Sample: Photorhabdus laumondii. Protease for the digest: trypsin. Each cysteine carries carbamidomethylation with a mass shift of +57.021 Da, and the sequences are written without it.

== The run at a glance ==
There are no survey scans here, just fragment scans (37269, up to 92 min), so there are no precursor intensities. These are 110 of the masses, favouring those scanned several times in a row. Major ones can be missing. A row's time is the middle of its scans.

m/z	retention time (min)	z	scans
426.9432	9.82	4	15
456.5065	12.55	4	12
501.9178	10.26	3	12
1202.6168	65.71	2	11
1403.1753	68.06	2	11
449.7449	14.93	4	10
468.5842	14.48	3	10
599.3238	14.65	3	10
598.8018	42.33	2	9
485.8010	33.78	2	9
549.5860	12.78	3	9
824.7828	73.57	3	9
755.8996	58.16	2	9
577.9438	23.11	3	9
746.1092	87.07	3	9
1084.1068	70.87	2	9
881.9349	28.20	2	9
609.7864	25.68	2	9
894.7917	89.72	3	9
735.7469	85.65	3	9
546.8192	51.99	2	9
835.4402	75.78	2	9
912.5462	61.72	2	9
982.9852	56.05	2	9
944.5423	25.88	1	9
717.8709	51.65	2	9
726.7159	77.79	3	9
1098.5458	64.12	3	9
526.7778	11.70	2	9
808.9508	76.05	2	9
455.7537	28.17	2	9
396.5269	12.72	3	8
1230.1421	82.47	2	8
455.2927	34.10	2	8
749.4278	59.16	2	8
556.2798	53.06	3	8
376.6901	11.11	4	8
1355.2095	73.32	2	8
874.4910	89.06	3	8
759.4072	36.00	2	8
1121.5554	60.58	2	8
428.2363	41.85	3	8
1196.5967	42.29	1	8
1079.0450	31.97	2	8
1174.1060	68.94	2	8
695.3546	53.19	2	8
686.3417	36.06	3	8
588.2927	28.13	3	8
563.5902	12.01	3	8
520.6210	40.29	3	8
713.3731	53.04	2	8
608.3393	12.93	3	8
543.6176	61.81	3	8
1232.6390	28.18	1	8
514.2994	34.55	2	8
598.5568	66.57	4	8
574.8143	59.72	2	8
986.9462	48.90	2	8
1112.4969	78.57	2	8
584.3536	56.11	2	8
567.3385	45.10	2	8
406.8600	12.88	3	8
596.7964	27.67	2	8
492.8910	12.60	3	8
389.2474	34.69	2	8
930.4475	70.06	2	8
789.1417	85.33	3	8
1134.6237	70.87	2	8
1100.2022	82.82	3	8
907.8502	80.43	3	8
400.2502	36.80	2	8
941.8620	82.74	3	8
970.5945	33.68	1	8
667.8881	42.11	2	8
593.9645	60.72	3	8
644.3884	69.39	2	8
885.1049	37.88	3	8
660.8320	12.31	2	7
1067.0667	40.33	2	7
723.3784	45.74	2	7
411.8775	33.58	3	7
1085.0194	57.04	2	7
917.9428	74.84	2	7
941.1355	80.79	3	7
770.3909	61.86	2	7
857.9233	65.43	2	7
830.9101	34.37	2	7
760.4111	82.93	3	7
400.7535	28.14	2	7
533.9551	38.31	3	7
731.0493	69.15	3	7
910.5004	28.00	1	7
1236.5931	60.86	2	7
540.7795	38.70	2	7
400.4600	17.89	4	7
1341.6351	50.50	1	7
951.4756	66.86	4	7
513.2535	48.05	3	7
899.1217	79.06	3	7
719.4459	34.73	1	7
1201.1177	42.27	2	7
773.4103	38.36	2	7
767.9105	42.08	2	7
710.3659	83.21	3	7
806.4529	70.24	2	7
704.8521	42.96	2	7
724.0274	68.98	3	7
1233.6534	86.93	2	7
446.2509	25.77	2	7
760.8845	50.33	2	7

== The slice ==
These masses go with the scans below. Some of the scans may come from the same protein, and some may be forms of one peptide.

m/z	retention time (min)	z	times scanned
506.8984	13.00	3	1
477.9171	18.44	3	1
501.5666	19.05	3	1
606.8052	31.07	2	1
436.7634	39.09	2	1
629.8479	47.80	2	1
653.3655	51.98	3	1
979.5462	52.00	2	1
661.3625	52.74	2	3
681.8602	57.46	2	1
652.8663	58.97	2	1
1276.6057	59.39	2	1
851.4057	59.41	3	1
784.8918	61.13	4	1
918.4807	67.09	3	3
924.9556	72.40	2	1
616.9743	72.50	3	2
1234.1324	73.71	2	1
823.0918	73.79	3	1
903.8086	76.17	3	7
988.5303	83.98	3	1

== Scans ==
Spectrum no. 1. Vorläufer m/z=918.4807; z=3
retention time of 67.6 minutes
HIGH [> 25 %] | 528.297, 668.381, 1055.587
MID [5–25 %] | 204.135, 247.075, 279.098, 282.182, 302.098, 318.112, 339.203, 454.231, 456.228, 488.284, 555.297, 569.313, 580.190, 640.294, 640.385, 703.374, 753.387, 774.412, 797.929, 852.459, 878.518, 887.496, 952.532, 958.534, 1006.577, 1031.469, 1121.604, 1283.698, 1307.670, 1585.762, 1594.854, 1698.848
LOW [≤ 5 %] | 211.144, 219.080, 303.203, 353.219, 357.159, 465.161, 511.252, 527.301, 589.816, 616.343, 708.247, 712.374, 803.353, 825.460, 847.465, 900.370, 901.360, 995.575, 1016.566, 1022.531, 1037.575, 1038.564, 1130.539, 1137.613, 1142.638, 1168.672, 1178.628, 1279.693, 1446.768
What each peak is: -
Assignment: unassigned

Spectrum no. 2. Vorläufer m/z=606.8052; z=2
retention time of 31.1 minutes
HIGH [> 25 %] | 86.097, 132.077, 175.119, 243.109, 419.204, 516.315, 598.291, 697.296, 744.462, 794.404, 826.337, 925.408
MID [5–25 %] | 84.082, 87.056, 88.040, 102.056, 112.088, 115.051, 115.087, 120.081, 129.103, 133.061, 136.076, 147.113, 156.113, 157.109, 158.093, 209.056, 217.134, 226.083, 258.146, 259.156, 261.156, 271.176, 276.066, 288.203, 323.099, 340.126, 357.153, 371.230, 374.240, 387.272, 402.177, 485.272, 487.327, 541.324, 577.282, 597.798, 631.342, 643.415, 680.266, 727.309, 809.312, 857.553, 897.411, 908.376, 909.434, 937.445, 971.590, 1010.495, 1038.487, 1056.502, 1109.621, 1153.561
What each peak is: imm(L/I) 86.097; imm(D) 88.040; imm(E) 102.056; imm(R-NH3) 112.088; imm(F) 120.081; imm(Y) 136.076; y1-H2O 157.109; y1-NH3 158.093; y1 175.119; y2-NH3 271.176; y2 288.203; y3 387.272; b3-NH3 402.177; b3 419.204; y4 516.315; prec-H2O++ 597.798; prec-NH3++ 598.291; y5 631.342; b5-NH3 680.266; b5 697.296; y6 794.404; b6-NH3 809.312; b6 826.337; a7 897.411; b7-NH3 908.376; y7 909.434; b7 925.408; a8 1010.495; b8 1038.487; y8 1056.502
Assignment: RFDYDEVIR (confidence 99%)
Source protein: 3-ketoacyl-CoA thiolase (fadA, Q7MZ91)
Likely co-fragmented peptide: NQNITGVIINK (2+), giving y1 147.113; b2 243.109; y2 261.156; b3 357.153; y3 374.240; y4 487.327; y6 643.415; y7 744.462; y8 857.553; y9 971.590

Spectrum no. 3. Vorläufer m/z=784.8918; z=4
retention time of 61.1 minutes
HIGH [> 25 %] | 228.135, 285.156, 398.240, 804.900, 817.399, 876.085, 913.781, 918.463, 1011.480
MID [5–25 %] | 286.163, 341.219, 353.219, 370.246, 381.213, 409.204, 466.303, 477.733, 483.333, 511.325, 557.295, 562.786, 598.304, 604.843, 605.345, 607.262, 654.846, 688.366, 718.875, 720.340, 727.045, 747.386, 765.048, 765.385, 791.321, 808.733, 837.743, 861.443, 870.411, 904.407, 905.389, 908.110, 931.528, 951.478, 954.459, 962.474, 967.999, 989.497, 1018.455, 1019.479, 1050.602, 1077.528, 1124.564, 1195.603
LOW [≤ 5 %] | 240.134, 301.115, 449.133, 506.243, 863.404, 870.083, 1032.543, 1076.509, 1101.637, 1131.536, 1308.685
What each peak is: LN internal 228.135; b3 285.156; b3 13C 286.163; N(deam)GGA internal 301.115; LNL internal 341.219; a4 370.246; b4-NH3 381.213; b4 398.240; y8++ 409.204; DSMD internal 449.133; y9++ 477.733; a5 483.333; y10++ 506.243; b5 511.325; y11++ 562.786; y12++ 598.304; y6 607.262; y13++ 654.846; y21+++ 688.366; y15++ 718.875; y7 720.340; y16++ 747.386; y23+++ 765.048; y23+++ 13C 765.385; y17++ 804.900; y24+++ 808.733; y8 817.399; y25+++ 837.743; y18++ 861.443; b17-H2O++ 870.411; y26+++ 876.085; y27+++ 913.781; y19++ 918.463; y28+++ 951.478; y9 954.459; b19-H2O++ 962.474; y20++ 967.999; y29+++ 989.497; y10 1011.480; y11 1124.564; y12 1195.603; y13 1308.685
Assignment: GLNLLDSMDDKVNLN(deam)GGAIALGHPLGCSGAR (confidence 98%)
Source protein: 3-ketoacyl-CoA thiolase (fadA, Q7MZ91)

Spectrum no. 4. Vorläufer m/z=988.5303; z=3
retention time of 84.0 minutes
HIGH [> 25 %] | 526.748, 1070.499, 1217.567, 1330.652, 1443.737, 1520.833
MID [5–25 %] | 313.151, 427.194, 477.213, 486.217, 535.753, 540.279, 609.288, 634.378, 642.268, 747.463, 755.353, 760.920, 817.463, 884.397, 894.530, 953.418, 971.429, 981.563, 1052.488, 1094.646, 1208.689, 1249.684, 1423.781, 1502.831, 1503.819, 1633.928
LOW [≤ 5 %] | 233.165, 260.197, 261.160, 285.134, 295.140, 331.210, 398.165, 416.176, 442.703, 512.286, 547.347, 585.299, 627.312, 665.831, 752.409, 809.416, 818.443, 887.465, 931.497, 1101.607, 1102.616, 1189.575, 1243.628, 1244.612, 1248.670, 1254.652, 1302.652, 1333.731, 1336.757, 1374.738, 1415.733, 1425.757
What each peak is: FL-CO internal 233.165; y2 260.197; FL internal 261.160; b2 285.134; PSQ-H2O internal 295.140; PSQ internal 313.151; b3-H2O 398.165; b3 416.176; PSQN internal 427.194; b7++ 442.703; b8-H2O++ 477.213; b8++ 486.217; b9-H2O++ 526.748; b9++ 535.753; PSQNL internal 540.279; y5 547.347; b10++ 609.288; PSQNLS internal 627.312; y6 634.378; b5 642.268; b11++ 665.831; y7 747.463; y14-NH3++ 752.409; b6 755.353; y14++ 760.920; y15++ 817.463; b7 884.397; y8 894.530; b8-H2O 953.418; b8 971.429; y9 981.563; b9-H2O 1052.488; b9 1070.499; y10 1094.646; a10 1189.575; y11 1208.689; b10 1217.567; b22-H2O++ 1243.628; a11 1302.652; b11 1330.652; y12 1336.757; a12 1415.733; y13 1423.781; b12 1443.737; y14-H2O 1502.831; y14-NH3 1503.819; y14 1520.833; y15 1633.928
Assignment: HFMPELESVFLLPSQNLSFLSSSLIK (confidence 99%)
Source protein: Phosphopantetheine adenylyltransferase (coaD, Q7MY37)
Likely co-fragmented peptide: IVADNTLFGILCVIDGVR (2+), giving y3 331.210; b9 931.497; y10 1101.607; y11 1248.670

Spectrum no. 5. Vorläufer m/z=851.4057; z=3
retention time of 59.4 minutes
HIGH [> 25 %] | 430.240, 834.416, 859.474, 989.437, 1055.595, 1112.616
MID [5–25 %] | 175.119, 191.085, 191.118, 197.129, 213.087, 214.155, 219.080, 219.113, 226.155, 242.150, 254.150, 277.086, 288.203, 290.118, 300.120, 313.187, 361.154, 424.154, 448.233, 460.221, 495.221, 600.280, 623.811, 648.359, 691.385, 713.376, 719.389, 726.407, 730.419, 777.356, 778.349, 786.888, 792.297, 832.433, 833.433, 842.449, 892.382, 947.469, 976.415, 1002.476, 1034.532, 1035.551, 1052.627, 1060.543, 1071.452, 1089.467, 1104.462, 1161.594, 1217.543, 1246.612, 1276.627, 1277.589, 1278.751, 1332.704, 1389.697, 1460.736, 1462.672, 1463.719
What each peak is: a2 191.085; PV internal 197.129; DP internal 213.087; b2 219.080; AAV internal 242.150; GPV internal 254.150; b3 290.118; DPS internal 300.120; b4 361.154; y8++ 430.240; b5 460.221; PATQMA internal 600.280; y6 691.385; b8 792.297; y16++ 832.433; y8-NH3 842.449; y8 859.474; y10 1055.595; b11-H2O 1071.452; b11 1089.467; y11 1112.616; y13 1332.704
Assignment: SMAAVGCDPSIMGYGPVPATQMALK (confidence 99%)
Source protein: 3-ketoacyl-CoA thiolase (fadA, Q7MZ91)

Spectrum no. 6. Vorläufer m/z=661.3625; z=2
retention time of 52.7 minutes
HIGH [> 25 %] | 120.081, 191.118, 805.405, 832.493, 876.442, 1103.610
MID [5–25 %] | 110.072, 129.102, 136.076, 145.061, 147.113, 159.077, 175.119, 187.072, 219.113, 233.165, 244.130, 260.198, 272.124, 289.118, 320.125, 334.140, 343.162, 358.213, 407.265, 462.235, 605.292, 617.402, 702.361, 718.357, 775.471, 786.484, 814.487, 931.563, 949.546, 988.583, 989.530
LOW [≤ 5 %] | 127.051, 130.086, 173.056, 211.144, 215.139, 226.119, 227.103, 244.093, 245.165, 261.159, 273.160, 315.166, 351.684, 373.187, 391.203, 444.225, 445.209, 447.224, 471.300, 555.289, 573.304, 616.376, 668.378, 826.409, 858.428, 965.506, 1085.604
What each peak is: -
Assignment: no peptide assigned
Several fragments fit a peptide of similar m/z: DAFLASLTEAER (2+), giving y1 175.119; b2 187.072; b3 334.140; b4 447.224; b6 605.292; y7 805.405; y8 876.442; y9 989.530

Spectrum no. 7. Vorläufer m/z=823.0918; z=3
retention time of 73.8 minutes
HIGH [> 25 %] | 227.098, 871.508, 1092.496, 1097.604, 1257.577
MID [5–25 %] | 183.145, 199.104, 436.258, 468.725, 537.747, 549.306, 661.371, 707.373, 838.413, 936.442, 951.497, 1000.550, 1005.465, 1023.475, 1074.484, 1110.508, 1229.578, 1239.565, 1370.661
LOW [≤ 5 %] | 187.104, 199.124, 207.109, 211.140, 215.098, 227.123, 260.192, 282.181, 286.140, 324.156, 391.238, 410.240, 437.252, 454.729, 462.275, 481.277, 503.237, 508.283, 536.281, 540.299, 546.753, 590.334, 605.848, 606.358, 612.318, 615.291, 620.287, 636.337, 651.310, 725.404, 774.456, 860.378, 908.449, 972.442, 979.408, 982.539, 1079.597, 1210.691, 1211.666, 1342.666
What each peak is: LP-CO internal 183.145; LP internal 211.140; PIA internal 282.181; b3 286.140; PEP internal 324.156; y3 391.238; PIAQ internal 410.240; y8++ 436.258; y4 462.275; b9++ 468.725; PIAQA internal 481.277; b10-H2O++ 503.237; a5 508.283; b5 536.281; y10-H2O++ 540.299; b11-H2O++ 546.753; y10++ 549.306; y5 590.334; y11++ 605.848; y11++ 13C 606.358; PIAQAM internal 612.318; b12-H2O++ 620.287; PEPIAQ internal 636.337; b6 651.310; y6 661.371; y7 774.456; y8 871.508; a9 908.449; b9 936.442; y9-H2O 982.539; y9 1000.550; b10-H2O 1005.465; b10 1023.475; y10-H2O 1079.597; b11-H2O 1092.496; y10 1097.604; b11 1110.508; y11 1210.691; a12 1229.578; b12-H2O 1239.565; b12 1257.577; a13 1342.666; b13 1370.661
Assignment: DVALHDGDISSFLPEPIAQAMLK (confidence 99%)
Source protein: Phosphopantetheine adenylyltransferase (coaD, Q7MY37)

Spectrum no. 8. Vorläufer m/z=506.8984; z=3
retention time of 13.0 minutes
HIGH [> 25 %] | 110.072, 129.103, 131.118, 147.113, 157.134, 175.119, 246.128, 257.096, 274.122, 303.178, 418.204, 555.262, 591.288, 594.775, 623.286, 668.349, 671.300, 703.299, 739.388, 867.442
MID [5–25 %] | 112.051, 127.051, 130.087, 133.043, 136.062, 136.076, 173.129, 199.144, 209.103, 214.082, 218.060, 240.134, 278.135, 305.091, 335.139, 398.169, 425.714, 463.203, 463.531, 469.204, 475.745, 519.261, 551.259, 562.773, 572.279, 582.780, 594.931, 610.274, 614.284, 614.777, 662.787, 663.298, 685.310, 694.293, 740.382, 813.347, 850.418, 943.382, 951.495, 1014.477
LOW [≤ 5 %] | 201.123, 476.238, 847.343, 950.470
What each peak is: imm(H) 110.072; imm(C(cam)) 133.043; y1 175.119; CG internal 218.060; a2 246.128; b2 274.122; y5++ 278.135; y3 303.178; CGS internal 305.091; y4 418.204; y8-NH3++ 425.714; y13+++ 469.204; y5 555.262; y11-CH4SO++ 562.773; y12-CH4SO++ 591.288; y11++ 594.775; y12-H2O++ 614.284; y12-NH3++ 614.777; y12++ 623.286; y6 668.349; y13-CH4SO++ 671.300; y13-H2O++ 694.293; y13++ 703.299; y7 739.388; y7 13C 740.382; y8-NH3 850.418; y8 867.442; y9-CH4SO 950.470; y9 1014.477
Assignment: LCGSSM(ox)QALHDGAR (confidence 99%)
Source protein: 3-ketoacyl-CoA thiolase (fadA, Q7MZ91)

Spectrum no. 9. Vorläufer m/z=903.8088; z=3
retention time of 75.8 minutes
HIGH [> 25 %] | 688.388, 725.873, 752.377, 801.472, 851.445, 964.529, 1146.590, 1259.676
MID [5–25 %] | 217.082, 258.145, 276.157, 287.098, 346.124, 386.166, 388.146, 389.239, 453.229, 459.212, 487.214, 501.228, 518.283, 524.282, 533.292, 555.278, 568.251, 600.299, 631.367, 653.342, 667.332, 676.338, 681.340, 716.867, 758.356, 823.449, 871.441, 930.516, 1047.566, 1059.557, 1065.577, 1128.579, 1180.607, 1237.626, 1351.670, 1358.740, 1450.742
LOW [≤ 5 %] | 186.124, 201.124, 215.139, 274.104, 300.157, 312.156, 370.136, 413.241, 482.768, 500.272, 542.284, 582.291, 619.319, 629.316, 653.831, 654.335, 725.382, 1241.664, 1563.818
What each peak is: -
Assignment: unidentified

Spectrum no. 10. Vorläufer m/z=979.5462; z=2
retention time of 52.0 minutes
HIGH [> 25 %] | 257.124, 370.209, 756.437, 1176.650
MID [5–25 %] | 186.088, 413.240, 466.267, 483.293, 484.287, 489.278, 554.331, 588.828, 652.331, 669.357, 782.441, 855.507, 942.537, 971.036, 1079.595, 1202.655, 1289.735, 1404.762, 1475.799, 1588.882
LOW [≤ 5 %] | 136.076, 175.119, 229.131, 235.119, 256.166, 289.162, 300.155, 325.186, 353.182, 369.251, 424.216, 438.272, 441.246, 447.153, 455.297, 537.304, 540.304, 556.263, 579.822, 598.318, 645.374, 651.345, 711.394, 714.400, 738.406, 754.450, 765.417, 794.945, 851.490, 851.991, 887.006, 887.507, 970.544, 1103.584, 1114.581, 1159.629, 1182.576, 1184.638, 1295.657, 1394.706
What each peak is: y1 175.119; b2 186.088; a3 229.131; PH internal 235.119; AAL internal 256.166; b3 257.124; y2 289.162; LAD internal 300.155; b4-NH3 353.182; AALL internal 369.251; b4 370.209; LLAD internal 413.240; a5 455.297; b5-NH3 466.267; b5 483.293; y4 489.278; b6-NH3 537.304; y10++ 540.304; b6 554.331; y11-H2O++ 579.822; y11++ 588.828; y12++ 645.374; b7-H2O 651.345; b7-NH3 652.331; b7 669.357; y14++ 738.406; a8 754.450; y7 756.437; b8-NH3 765.417; b8 782.441; y15++ 794.945; y16++ 851.490; y16++ 13C 851.991; y8 855.507; y17++ 887.006; y17++ 13C 887.507; y9 942.537; prec-H2O++ 970.544; prec-NH3++ 971.036; y10 1079.595; b11 1103.584; y11-NH3 1159.629; y11 1176.650; b12-H2O 1184.638; b12 1202.655; y12 1289.735; y13 1404.762; y14 1475.799; y15 1588.882
Assignment: NAALLADIPHSVPAVTVNR (confidence 99%)
Source protein: 3-ketoacyl-CoA thiolase (fadA, Q7MZ91)

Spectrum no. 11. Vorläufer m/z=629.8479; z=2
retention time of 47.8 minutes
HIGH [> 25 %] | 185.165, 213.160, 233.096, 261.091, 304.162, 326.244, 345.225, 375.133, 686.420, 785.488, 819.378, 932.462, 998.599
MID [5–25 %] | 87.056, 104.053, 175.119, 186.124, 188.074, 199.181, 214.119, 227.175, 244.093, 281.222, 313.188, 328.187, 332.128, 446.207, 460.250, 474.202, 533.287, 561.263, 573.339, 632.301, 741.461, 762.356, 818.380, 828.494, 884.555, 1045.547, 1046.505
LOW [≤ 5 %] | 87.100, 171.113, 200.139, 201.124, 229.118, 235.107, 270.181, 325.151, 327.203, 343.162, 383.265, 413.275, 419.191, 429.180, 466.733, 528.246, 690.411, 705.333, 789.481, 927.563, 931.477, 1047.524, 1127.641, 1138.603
What each peak is: imm(N) 87.056; imm(M) 104.053; y1 175.119; a2 233.096; b2 261.091; NVV internal 313.188; ENV-H2O internal 325.151; ENV internal 343.162; y3 345.225; b3 375.133; a4 446.207; y4 460.250; b4 474.202; y5 573.339; y6 686.420; y7 785.488; y8 884.555; y9 998.599; y10 1127.641
Assignment: MENVVIIDGIR (confidence 99%)
Source protein: 3-ketoacyl-CoA thiolase (fadA, Q7MZ91)
Likely co-fragmented peptide: VLIIGGGDGGMLR (2+), giving b2 213.160; b3 326.244; y5 533.287; y7 705.333; y8 762.356; y9 819.378; y10 932.462; y11 1045.547

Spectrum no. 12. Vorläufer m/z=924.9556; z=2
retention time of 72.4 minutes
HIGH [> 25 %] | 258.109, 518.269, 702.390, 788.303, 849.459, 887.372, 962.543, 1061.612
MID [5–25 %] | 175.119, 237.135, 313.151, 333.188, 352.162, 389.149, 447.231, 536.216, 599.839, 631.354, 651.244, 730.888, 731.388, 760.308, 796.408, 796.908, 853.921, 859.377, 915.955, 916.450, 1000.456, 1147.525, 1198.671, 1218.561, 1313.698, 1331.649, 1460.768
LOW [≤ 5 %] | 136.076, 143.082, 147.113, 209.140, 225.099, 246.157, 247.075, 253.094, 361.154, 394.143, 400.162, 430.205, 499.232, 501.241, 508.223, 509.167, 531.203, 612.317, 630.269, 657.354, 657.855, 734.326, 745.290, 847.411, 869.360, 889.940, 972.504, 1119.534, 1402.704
What each peak is: b2 143.082; y1 175.119; HV-CO internal 209.140; DH-CO internal 225.099; HV internal 237.135; y2 246.157; DM internal 247.075; DH internal 253.094; b3 258.109; y3 333.188; DHV internal 352.162; a4 361.154; b4 389.149; DMF internal 394.143; FDH internal 400.162; y4-NH3 430.205; y4 447.231; FDHV internal 499.232; y5-NH3 501.241; a5 508.223; DMFD internal 509.167; y5 518.269; MFDH internal 531.203; b5 536.216; y11++ 599.839; y6 631.354; b6 651.244; y12++ 657.354; y12++ 13C 657.855; y7 702.390; y13++ 730.888; y13++ 13C 731.388; a7 760.308; b7 788.303; y14++ 796.408; y14++ 13C 796.908; y8 849.459; y15++ 853.921; a8 859.377; b8-H2O 869.360; b8 887.372; prec-H2O++ 915.955; prec-NH3++ 916.450; y9 962.543; b9 1000.456; y10 1061.612; a10 1119.534; b10 1147.525; y11 1198.671; b11 1218.561; y12 1313.698; b12 1331.649; y13 1460.768
Assignment: AADMFDHVLFAIANSAR (confidence 99%)
Source protein: Phosphopantetheine adenylyltransferase (coaD, Q7MY37)

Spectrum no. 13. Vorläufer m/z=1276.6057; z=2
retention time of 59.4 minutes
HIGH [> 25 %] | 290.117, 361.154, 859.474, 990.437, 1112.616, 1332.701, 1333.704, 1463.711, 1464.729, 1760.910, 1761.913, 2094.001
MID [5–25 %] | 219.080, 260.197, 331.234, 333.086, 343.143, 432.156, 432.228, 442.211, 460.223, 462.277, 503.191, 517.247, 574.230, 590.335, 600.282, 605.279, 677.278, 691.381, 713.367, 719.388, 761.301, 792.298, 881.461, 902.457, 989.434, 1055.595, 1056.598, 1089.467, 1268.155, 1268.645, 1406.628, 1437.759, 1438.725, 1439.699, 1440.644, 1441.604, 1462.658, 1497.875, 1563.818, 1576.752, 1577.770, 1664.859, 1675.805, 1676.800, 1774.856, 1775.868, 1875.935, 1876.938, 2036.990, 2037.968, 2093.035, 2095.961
Same neutral mass as scan 5, in a different charge state and at about the same time. Recurring here: scan 5's b5, b8, b11, y6, y8, y10, y11 and y13.
What each peak is: b2 219.080; y2 260.197; b3 290.117; y3 331.234; GCD internal 333.086; b4-H2O 343.143; b4 361.154; VGCD internal 432.156; a5 432.228; b5-H2O 442.211; b5 460.223; y4 462.277; b6 517.247; y5 590.335; PATQMA internal 600.282; b7 677.278; y6 691.381; b8 792.298; y8 859.474; y10 1055.595; y10 13C 1056.598; b11 1089.467; y11 1112.616; y13 1332.701; y13 13C 1333.704; y17 1760.910; y18 1875.935
Assignment: SMAAVGCDPSIMGYGPVPATQMALK (confidence 99%)
Source protein: 3-ketoacyl-CoA thiolase (fadA, Q7MZ91)

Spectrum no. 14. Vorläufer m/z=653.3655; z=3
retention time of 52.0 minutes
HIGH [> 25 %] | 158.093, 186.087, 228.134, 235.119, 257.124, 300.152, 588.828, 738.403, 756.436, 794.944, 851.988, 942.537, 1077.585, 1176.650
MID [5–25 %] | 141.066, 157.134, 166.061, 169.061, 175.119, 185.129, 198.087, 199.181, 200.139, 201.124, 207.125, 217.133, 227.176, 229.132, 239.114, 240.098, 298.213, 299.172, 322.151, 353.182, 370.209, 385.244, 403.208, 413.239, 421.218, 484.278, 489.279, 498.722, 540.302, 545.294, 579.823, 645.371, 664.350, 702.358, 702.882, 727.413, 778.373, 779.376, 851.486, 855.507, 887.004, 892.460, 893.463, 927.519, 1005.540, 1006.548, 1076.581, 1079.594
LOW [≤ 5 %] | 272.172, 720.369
Same neutral mass as scan 10, in a different charge state and at about the same time. Recurring here: that scan's y10++, y11, y11++, y12++, y14++, y15++, y16++ and y17++.
What each peak is: AL-CO internal 157.134; a2 158.093; b2-NH3 169.061; y1 175.119; AL internal 185.129; b2 186.087; LL-CO internal 199.181; VT internal 201.124; PH-CO internal 207.125; LL internal 227.176; a3 229.132; PH internal 235.119; b3-H2O 239.114; b3-NH3 240.098; b3 257.124; ALL internal 298.213; LAD internal 300.152; PHS internal 322.151; b4-NH3 353.182; b4 370.209; LLAD internal 413.239; PHSV internal 421.218; y4 489.279; y10++ 540.302; y11-H2O++ 579.823; y11++ 588.828; y12++ 645.371; y13++ 702.882; y14++ 738.403; y7 756.436; y15++ 794.944; y16++ 851.486; y16++ 13C 851.988; y8 855.507; y17++ 887.004; y9 942.537; y10 1079.594; y11 1176.650
Assignment: NAALLADIPHSVPAVTVNR (confidence 99%)
Source protein: 3-ketoacyl-CoA thiolase (fadA, Q7MZ91)

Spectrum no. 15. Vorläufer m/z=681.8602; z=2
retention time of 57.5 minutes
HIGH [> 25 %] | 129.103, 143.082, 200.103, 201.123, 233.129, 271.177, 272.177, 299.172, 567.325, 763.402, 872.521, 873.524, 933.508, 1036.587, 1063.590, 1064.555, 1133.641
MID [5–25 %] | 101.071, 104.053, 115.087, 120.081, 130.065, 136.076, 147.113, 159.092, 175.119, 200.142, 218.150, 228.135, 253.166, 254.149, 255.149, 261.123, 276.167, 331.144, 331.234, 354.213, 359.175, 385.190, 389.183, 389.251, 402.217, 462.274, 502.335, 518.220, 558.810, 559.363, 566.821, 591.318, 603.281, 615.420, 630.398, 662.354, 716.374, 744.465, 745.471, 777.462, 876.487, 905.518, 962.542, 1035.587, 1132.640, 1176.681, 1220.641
What each peak is: imm(M) 104.053; a2 115.087; y1-H2O 129.103; b2 143.082; y1 147.113; b3 200.103; y2-H2O 200.142; y2-NH3 201.123; y2 218.150; AGV internal 228.135; a4 271.177; b4 299.172; y3 331.234; AGVM internal 359.175; y4 462.274; y5 591.318; y6 662.354; y7 763.402; y8 876.487; y9 933.508; y10 1064.555; y12 1220.641
Assignment: AAGVMGLTAEMLAK (confidence 99%)
Source protein: 3-ketoacyl-CoA thiolase (fadA, Q7MZ91)
Likely co-fragmented peptide: DIPYQEILLTR (2+), giving y1 175.119; y2 276.167; y3 389.251; y4 502.335; y5 615.420; y6 744.465; y7 872.521; y8 1035.587; y9 1132.640

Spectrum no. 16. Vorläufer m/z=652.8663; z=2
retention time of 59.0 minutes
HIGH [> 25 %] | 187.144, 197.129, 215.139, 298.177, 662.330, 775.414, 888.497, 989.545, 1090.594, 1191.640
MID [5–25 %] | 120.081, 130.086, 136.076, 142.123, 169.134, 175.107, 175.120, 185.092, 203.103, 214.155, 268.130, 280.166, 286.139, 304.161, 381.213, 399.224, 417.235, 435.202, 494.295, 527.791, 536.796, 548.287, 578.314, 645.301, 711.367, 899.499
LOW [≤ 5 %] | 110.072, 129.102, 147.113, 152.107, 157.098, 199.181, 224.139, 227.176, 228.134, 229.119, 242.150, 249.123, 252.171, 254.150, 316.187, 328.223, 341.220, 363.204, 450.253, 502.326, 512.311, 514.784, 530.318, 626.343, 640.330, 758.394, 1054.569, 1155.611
What each peak is: TT-CO internal 175.107; y1 175.120; TT-H2O internal 185.092; a2 187.144; b2-H2O 197.129; LL-CO internal 199.181; TT internal 203.103; b2 215.139; LL internal 227.176; LN internal 228.134; b3-H2O 298.177; y2 304.161; b3 316.187; TLL internal 328.223; LLN internal 341.220; b4-H2O 399.224; b4 417.235; y3 435.202; a5 502.326; b5-H2O 512.311; b5 530.318; y9-H2O++ 536.796; y4 548.287; y5-NH3 645.301; y5 662.330; y6-NH3 758.394; y6 775.414; y7 888.497; y8 989.545; y9 1090.594; y10 1191.640
Assignment: ITTTLLNLMER (confidence 99%)
Source protein: 3-ketoacyl-CoA thiolase (fadA, Q7MZ91)

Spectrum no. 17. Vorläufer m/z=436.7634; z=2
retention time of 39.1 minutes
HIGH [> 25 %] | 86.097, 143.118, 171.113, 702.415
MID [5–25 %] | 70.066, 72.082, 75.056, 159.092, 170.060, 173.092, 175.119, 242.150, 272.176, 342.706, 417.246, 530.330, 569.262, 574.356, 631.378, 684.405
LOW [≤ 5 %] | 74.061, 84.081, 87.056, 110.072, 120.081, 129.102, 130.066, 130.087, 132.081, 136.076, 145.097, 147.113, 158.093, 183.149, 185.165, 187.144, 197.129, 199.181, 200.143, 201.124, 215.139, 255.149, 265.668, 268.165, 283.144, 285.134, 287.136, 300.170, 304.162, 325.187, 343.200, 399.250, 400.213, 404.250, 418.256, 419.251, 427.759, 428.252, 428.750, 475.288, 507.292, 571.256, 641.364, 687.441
What each peak is: imm(T) 74.061; imm(L/I) 86.097; a2 143.118; AT-CO internal 145.097; y1-NH3 158.093; b2 171.113; AT internal 173.092; y1 175.119; TI-CO internal 187.144; TI-H2O internal 197.129; TI internal 215.139; b3 242.150; y4++ 265.668; y2-NH3 287.136; y2 304.162; b4-H2O 325.187; y6-H2O++ 342.706; b4 343.200; y3 417.246; y3 13C 418.256; prec-H2O++ 427.759; prec-NH3++ 428.252; y4 530.330; y5 631.378; y6-H2O 684.405; y6 702.415
Assignment: GIATIIER (confidence 65%); GIATLLER (confidence 35%)
Source protein: 3-ketoacyl-CoA thiolase (fadA, Q7MZ91) (or a close relative)
Likely co-fragmented peptide: WLVASGLK (2+), giving y1 147.113; b2 300.170; y4 404.250; y5 475.288; y6 574.356; y7 687.441

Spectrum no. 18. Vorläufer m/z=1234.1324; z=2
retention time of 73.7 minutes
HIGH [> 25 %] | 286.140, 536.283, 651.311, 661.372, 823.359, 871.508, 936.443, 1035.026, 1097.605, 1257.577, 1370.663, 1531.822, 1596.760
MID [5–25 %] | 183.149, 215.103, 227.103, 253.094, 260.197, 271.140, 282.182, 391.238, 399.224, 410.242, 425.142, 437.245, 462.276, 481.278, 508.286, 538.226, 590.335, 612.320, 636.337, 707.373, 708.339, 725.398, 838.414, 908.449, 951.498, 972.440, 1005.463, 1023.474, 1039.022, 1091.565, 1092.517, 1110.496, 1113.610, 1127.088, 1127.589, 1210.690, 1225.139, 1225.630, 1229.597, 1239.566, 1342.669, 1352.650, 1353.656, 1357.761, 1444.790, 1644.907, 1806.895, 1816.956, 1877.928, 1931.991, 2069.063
The same neutral mass as scan 7, in a different charge state and at about the same time. The peaks in common include that scan's b13, y3, y4, y5, y6, y8, y10 and y11.
What each peak is: b2 215.103; PE internal 227.103; HD internal 253.094; y2 260.197; AQA internal 271.140; PIA internal 282.182; b3 286.140; y3 391.238; b4 399.224; PIAQ internal 410.242; HDGD internal 425.142; LPEP internal 437.245; y4 462.276; PIAQA internal 481.278; a5 508.286; b5 536.283; y5 590.335; PIAQAM internal 612.320; PEPIAQ internal 636.337; b6 651.311; y6 661.372; b7 708.339; b8 823.359; y8 871.508; a9 908.449; b9 936.443; b10-H2O 1005.463; b10 1023.474; y19++ 1035.026; b20++ 1039.022; y20++ 1091.565; y10 1097.605; y21++ 1127.088; y21++ 13C 1127.589; y11 1210.690; prec-H2O++ 1225.139; prec-NH3++ 1225.630; a12 1229.597; b12-H2O 1239.566; b12 1257.577; a13 1342.669; b13-H2O 1352.650; b13-H2O 13C 1353.656; y12 1357.761; b13 1370.663; y13 1444.790; y14 1531.822; b15 1596.760; y15 1644.907; b17 1806.895; y17 1816.956; b18 1877.928; y18 1931.991
Assignment: DVALHDGDISSFLPEPIAQAMLK (confidence 99%)
Source protein: Phosphopantetheine adenylyltransferase (coaD, Q7MY37)

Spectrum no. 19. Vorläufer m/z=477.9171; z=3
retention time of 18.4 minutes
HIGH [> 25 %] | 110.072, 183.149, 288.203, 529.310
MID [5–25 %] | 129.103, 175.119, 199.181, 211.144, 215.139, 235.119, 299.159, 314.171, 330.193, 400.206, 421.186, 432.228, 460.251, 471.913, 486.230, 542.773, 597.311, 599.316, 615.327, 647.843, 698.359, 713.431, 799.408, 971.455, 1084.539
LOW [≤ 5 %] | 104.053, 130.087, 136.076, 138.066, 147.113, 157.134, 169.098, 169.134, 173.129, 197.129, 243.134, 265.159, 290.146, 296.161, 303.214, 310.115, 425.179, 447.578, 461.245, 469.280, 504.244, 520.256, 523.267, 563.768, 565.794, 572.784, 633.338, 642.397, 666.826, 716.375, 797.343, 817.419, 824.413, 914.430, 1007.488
What each peak is: imm(H) 110.072; y1 175.119; PI-CO internal 183.149; PI internal 211.144; b2 235.119; y2 288.203; y5++ 299.159; HGD internal 310.115; b3-H2O 330.193; y7++ 400.206; y12+++ 432.228; y4 460.251; prec-H2O+++ 471.913; y9++ 486.230; y10++ 542.773; b11-H2O++ 563.768; y5 597.311; y11++ 599.316; b6-H2O 615.327; b6 633.338; y12++ 647.843; y6 698.359; b7-H2O 716.375; y7 799.408; b8-H2O 817.419; y8 914.430; y9 971.455; y10 1084.539
Assignment: HPIIGDTTHGDLR (confidence 99%)
Source protein: tRNA pseudouridine synthase C (truC, A0A6L9JSJ5)

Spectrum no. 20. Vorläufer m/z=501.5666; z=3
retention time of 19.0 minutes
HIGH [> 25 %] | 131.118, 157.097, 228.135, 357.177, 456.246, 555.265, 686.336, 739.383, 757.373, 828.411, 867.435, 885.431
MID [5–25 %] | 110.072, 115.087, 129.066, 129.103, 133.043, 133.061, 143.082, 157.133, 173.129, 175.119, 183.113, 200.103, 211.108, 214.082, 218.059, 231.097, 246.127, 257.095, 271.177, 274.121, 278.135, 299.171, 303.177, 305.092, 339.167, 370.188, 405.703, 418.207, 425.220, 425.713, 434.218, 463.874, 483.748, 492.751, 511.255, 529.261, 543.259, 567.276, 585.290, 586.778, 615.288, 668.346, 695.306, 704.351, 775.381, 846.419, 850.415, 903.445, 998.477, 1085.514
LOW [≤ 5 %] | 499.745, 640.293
Compared with scan 8, the neutral mass is about 16.00 Da lighter. Shared peaks include scan 8's y1, y3, y4, y5, y5++, y6, y7 and y8. Shifted by that mass, divided by the ion's charge: scan 8's y9 to 998.477, y11++ to 586.778, y12++ to 615.288, y13++ to 695.306, y13+++ to 463.874.
What each peak is: imm(H) 110.072; imm(C(cam)) 133.043; y1 175.119; a2 246.127; b2 274.121; y5++ 278.135; y3 303.177; CGS internal 305.092; y7++ 370.188; y4 418.207; y8-H2O++ 425.220; y8-NH3++ 425.713; y8++ 434.218; y13+++ 463.874; y9++ 499.745; y5 555.265; y11++ 586.778; y12++ 615.288; y6 668.346; y13++ 695.306; y7 739.383; y8-NH3 850.415; y8 867.435; y9 998.477
Assignment: LCGSSMQALHDGAR (confidence 99%)
Source protein: 3-ketoacyl-CoA thiolase (fadA, Q7MZ91)

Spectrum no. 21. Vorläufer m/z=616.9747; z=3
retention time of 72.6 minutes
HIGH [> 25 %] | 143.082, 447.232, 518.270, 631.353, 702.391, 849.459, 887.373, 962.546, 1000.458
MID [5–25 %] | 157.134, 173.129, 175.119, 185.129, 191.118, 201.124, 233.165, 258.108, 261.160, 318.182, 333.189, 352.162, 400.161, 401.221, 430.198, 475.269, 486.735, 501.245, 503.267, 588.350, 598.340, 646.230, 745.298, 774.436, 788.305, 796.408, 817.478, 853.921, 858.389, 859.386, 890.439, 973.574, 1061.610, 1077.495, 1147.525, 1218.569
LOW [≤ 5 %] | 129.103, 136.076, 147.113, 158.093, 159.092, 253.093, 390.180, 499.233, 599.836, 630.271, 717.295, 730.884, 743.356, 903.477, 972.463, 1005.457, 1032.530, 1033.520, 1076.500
The same neutral mass as scan 12, in a different charge state and at about the same time. Recurring here: that scan's y7, y8, y9, y10, y11++, y13++, y14++ and y15++.
What each peak is: b2 143.082; AI-CO internal 157.134; y1-NH3 158.093; y1 175.119; AI internal 185.129; LF-CO internal 233.165; DH internal 253.093; b3 258.108; LF internal 261.160; y3 333.189; DHV internal 352.162; FDH internal 400.161; y4 447.232; FDHV internal 499.233; y5-NH3 501.245; y5 518.270; y11++ 599.836; y6 631.353; y7 702.391; y13++ 730.884; b7 788.305; y14++ 796.408; y8 849.459; y15++ 853.921; a8 859.386; b8 887.373; y9 962.546; a9 972.463; b9 1000.458; y10 1061.610; b10 1147.525; b11 1218.569
Assignment: AADMFDHVLFAIANSAR (confidence 99%)
Source protein: Phosphopantetheine adenylyltransferase (coaD, Q7MY37)

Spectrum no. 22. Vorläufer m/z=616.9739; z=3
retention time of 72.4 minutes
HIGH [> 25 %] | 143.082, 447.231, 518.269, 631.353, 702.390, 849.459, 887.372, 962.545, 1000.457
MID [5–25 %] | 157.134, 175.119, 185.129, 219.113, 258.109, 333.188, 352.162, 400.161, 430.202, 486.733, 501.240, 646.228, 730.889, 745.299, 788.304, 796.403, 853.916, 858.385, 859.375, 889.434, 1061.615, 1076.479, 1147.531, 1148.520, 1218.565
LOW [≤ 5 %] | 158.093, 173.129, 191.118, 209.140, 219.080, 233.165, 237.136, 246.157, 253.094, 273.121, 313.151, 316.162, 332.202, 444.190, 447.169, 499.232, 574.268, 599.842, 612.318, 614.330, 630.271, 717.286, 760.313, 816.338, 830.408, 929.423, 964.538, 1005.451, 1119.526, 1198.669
The same precursor as scan 21 and at about the same time. The peaks in common include that scan's y7, y8, y9, y10, y11++, y13++, y14++ and y15++.
What each peak is: b2 143.082; AI-CO internal 157.134; y1-NH3 158.093; y1 175.119; AI internal 185.129; FA-CO internal 191.118; HV-CO internal 209.140; FA internal 219.113; HV internal 237.136; y2 246.157; DH internal 253.094; b3 258.109; ANS internal 273.121; y3-NH3 316.162; LFA internal 332.202; y3 333.188; DHV internal 352.162; FDH internal 400.161; y4-NH3 430.202; b8++ 444.190; y4 447.231; FDHV internal 499.232; y5-NH3 501.240; y5 518.269; b10++ 574.268; y11++ 599.842; y6-NH3 614.330; y6 631.353; y7 702.390; y13++ 730.889; a7 760.313; b7 788.304; y14++ 796.403; y8 849.459; y15++ 853.916; a8 859.375; b8 887.372; y16++ 889.434; y9 962.545; b9 1000.457; y10 1061.615; a10 1119.526; b10 1147.531; b10 13C 1148.520; y11 1198.669; b11 1218.565
Assignment: AADMFDHVLFAIANSAR (confidence 99%)
Source protein: Phosphopantetheine adenylyltransferase (coaD, Q7MY37)

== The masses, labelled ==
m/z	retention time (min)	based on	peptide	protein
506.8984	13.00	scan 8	LCGSSM(ox)QALHDGAR	fadA
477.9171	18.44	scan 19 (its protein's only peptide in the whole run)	HPIIGDTTHGDLR	truC (rests on one peptide)
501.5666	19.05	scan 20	LCGSSMQALHDGAR	fadA
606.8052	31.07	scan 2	RFDYDEVIR	fadA
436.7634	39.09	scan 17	GIATIIER (I or L uncertain)	fadA (or a close relative)
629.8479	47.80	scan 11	MENVVIIDGIR	fadA
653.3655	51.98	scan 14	NAALLADIPHSVPAVTVNR	fadA
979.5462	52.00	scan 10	NAALLADIPHSVPAVTVNR	fadA
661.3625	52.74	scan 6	no label	-
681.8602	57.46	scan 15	AAGVMGLTAEMLAK	fadA
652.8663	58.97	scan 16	ITTTLLNLMER	fadA
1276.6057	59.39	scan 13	SMAAVGCDPSIMGYGPVPATQMALK	fadA
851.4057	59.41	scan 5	SMAAVGCDPSIMGYGPVPATQMALK	fadA
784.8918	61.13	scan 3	GLNLLDSMDDKVNLN(deam)GGAIALGHPLGCSGAR	fadA
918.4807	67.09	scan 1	no label	-
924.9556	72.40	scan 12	AADMFDHVLFAIANSAR	coaD
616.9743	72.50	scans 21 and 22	AADMFDHVLFAIANSAR	coaD
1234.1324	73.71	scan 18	DVALHDGDISSFLPEPIAQAMLK	coaD
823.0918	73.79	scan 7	DVALHDGDISSFLPEPIAQAMLK	coaD
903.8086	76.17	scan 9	no label	-
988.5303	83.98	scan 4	HFMPELESVFLLPSQNLSFLSSSLIK	coaD

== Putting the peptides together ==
- Scans 2, 3, 5, 8, 10, 11, 13, 14, 15, 16, 17 and 20: 9 peptides of 3-ketoacyl-CoA thiolase (fadA, Q7MZ91). These scans cover residues 1-11, 71-103, 143-156, 203-211, 269-293, 321-362 and 379-386 of its 388 residues. 1 of the peptides could also come from a close relative.
- Scans 4, 7, 12, 18, 21 and 22: 3 peptides of Phosphopantetheine adenylyltransferase (coaD, Q7MY37). These scans cover residues 25-41 and 108-156 of its 160 residues.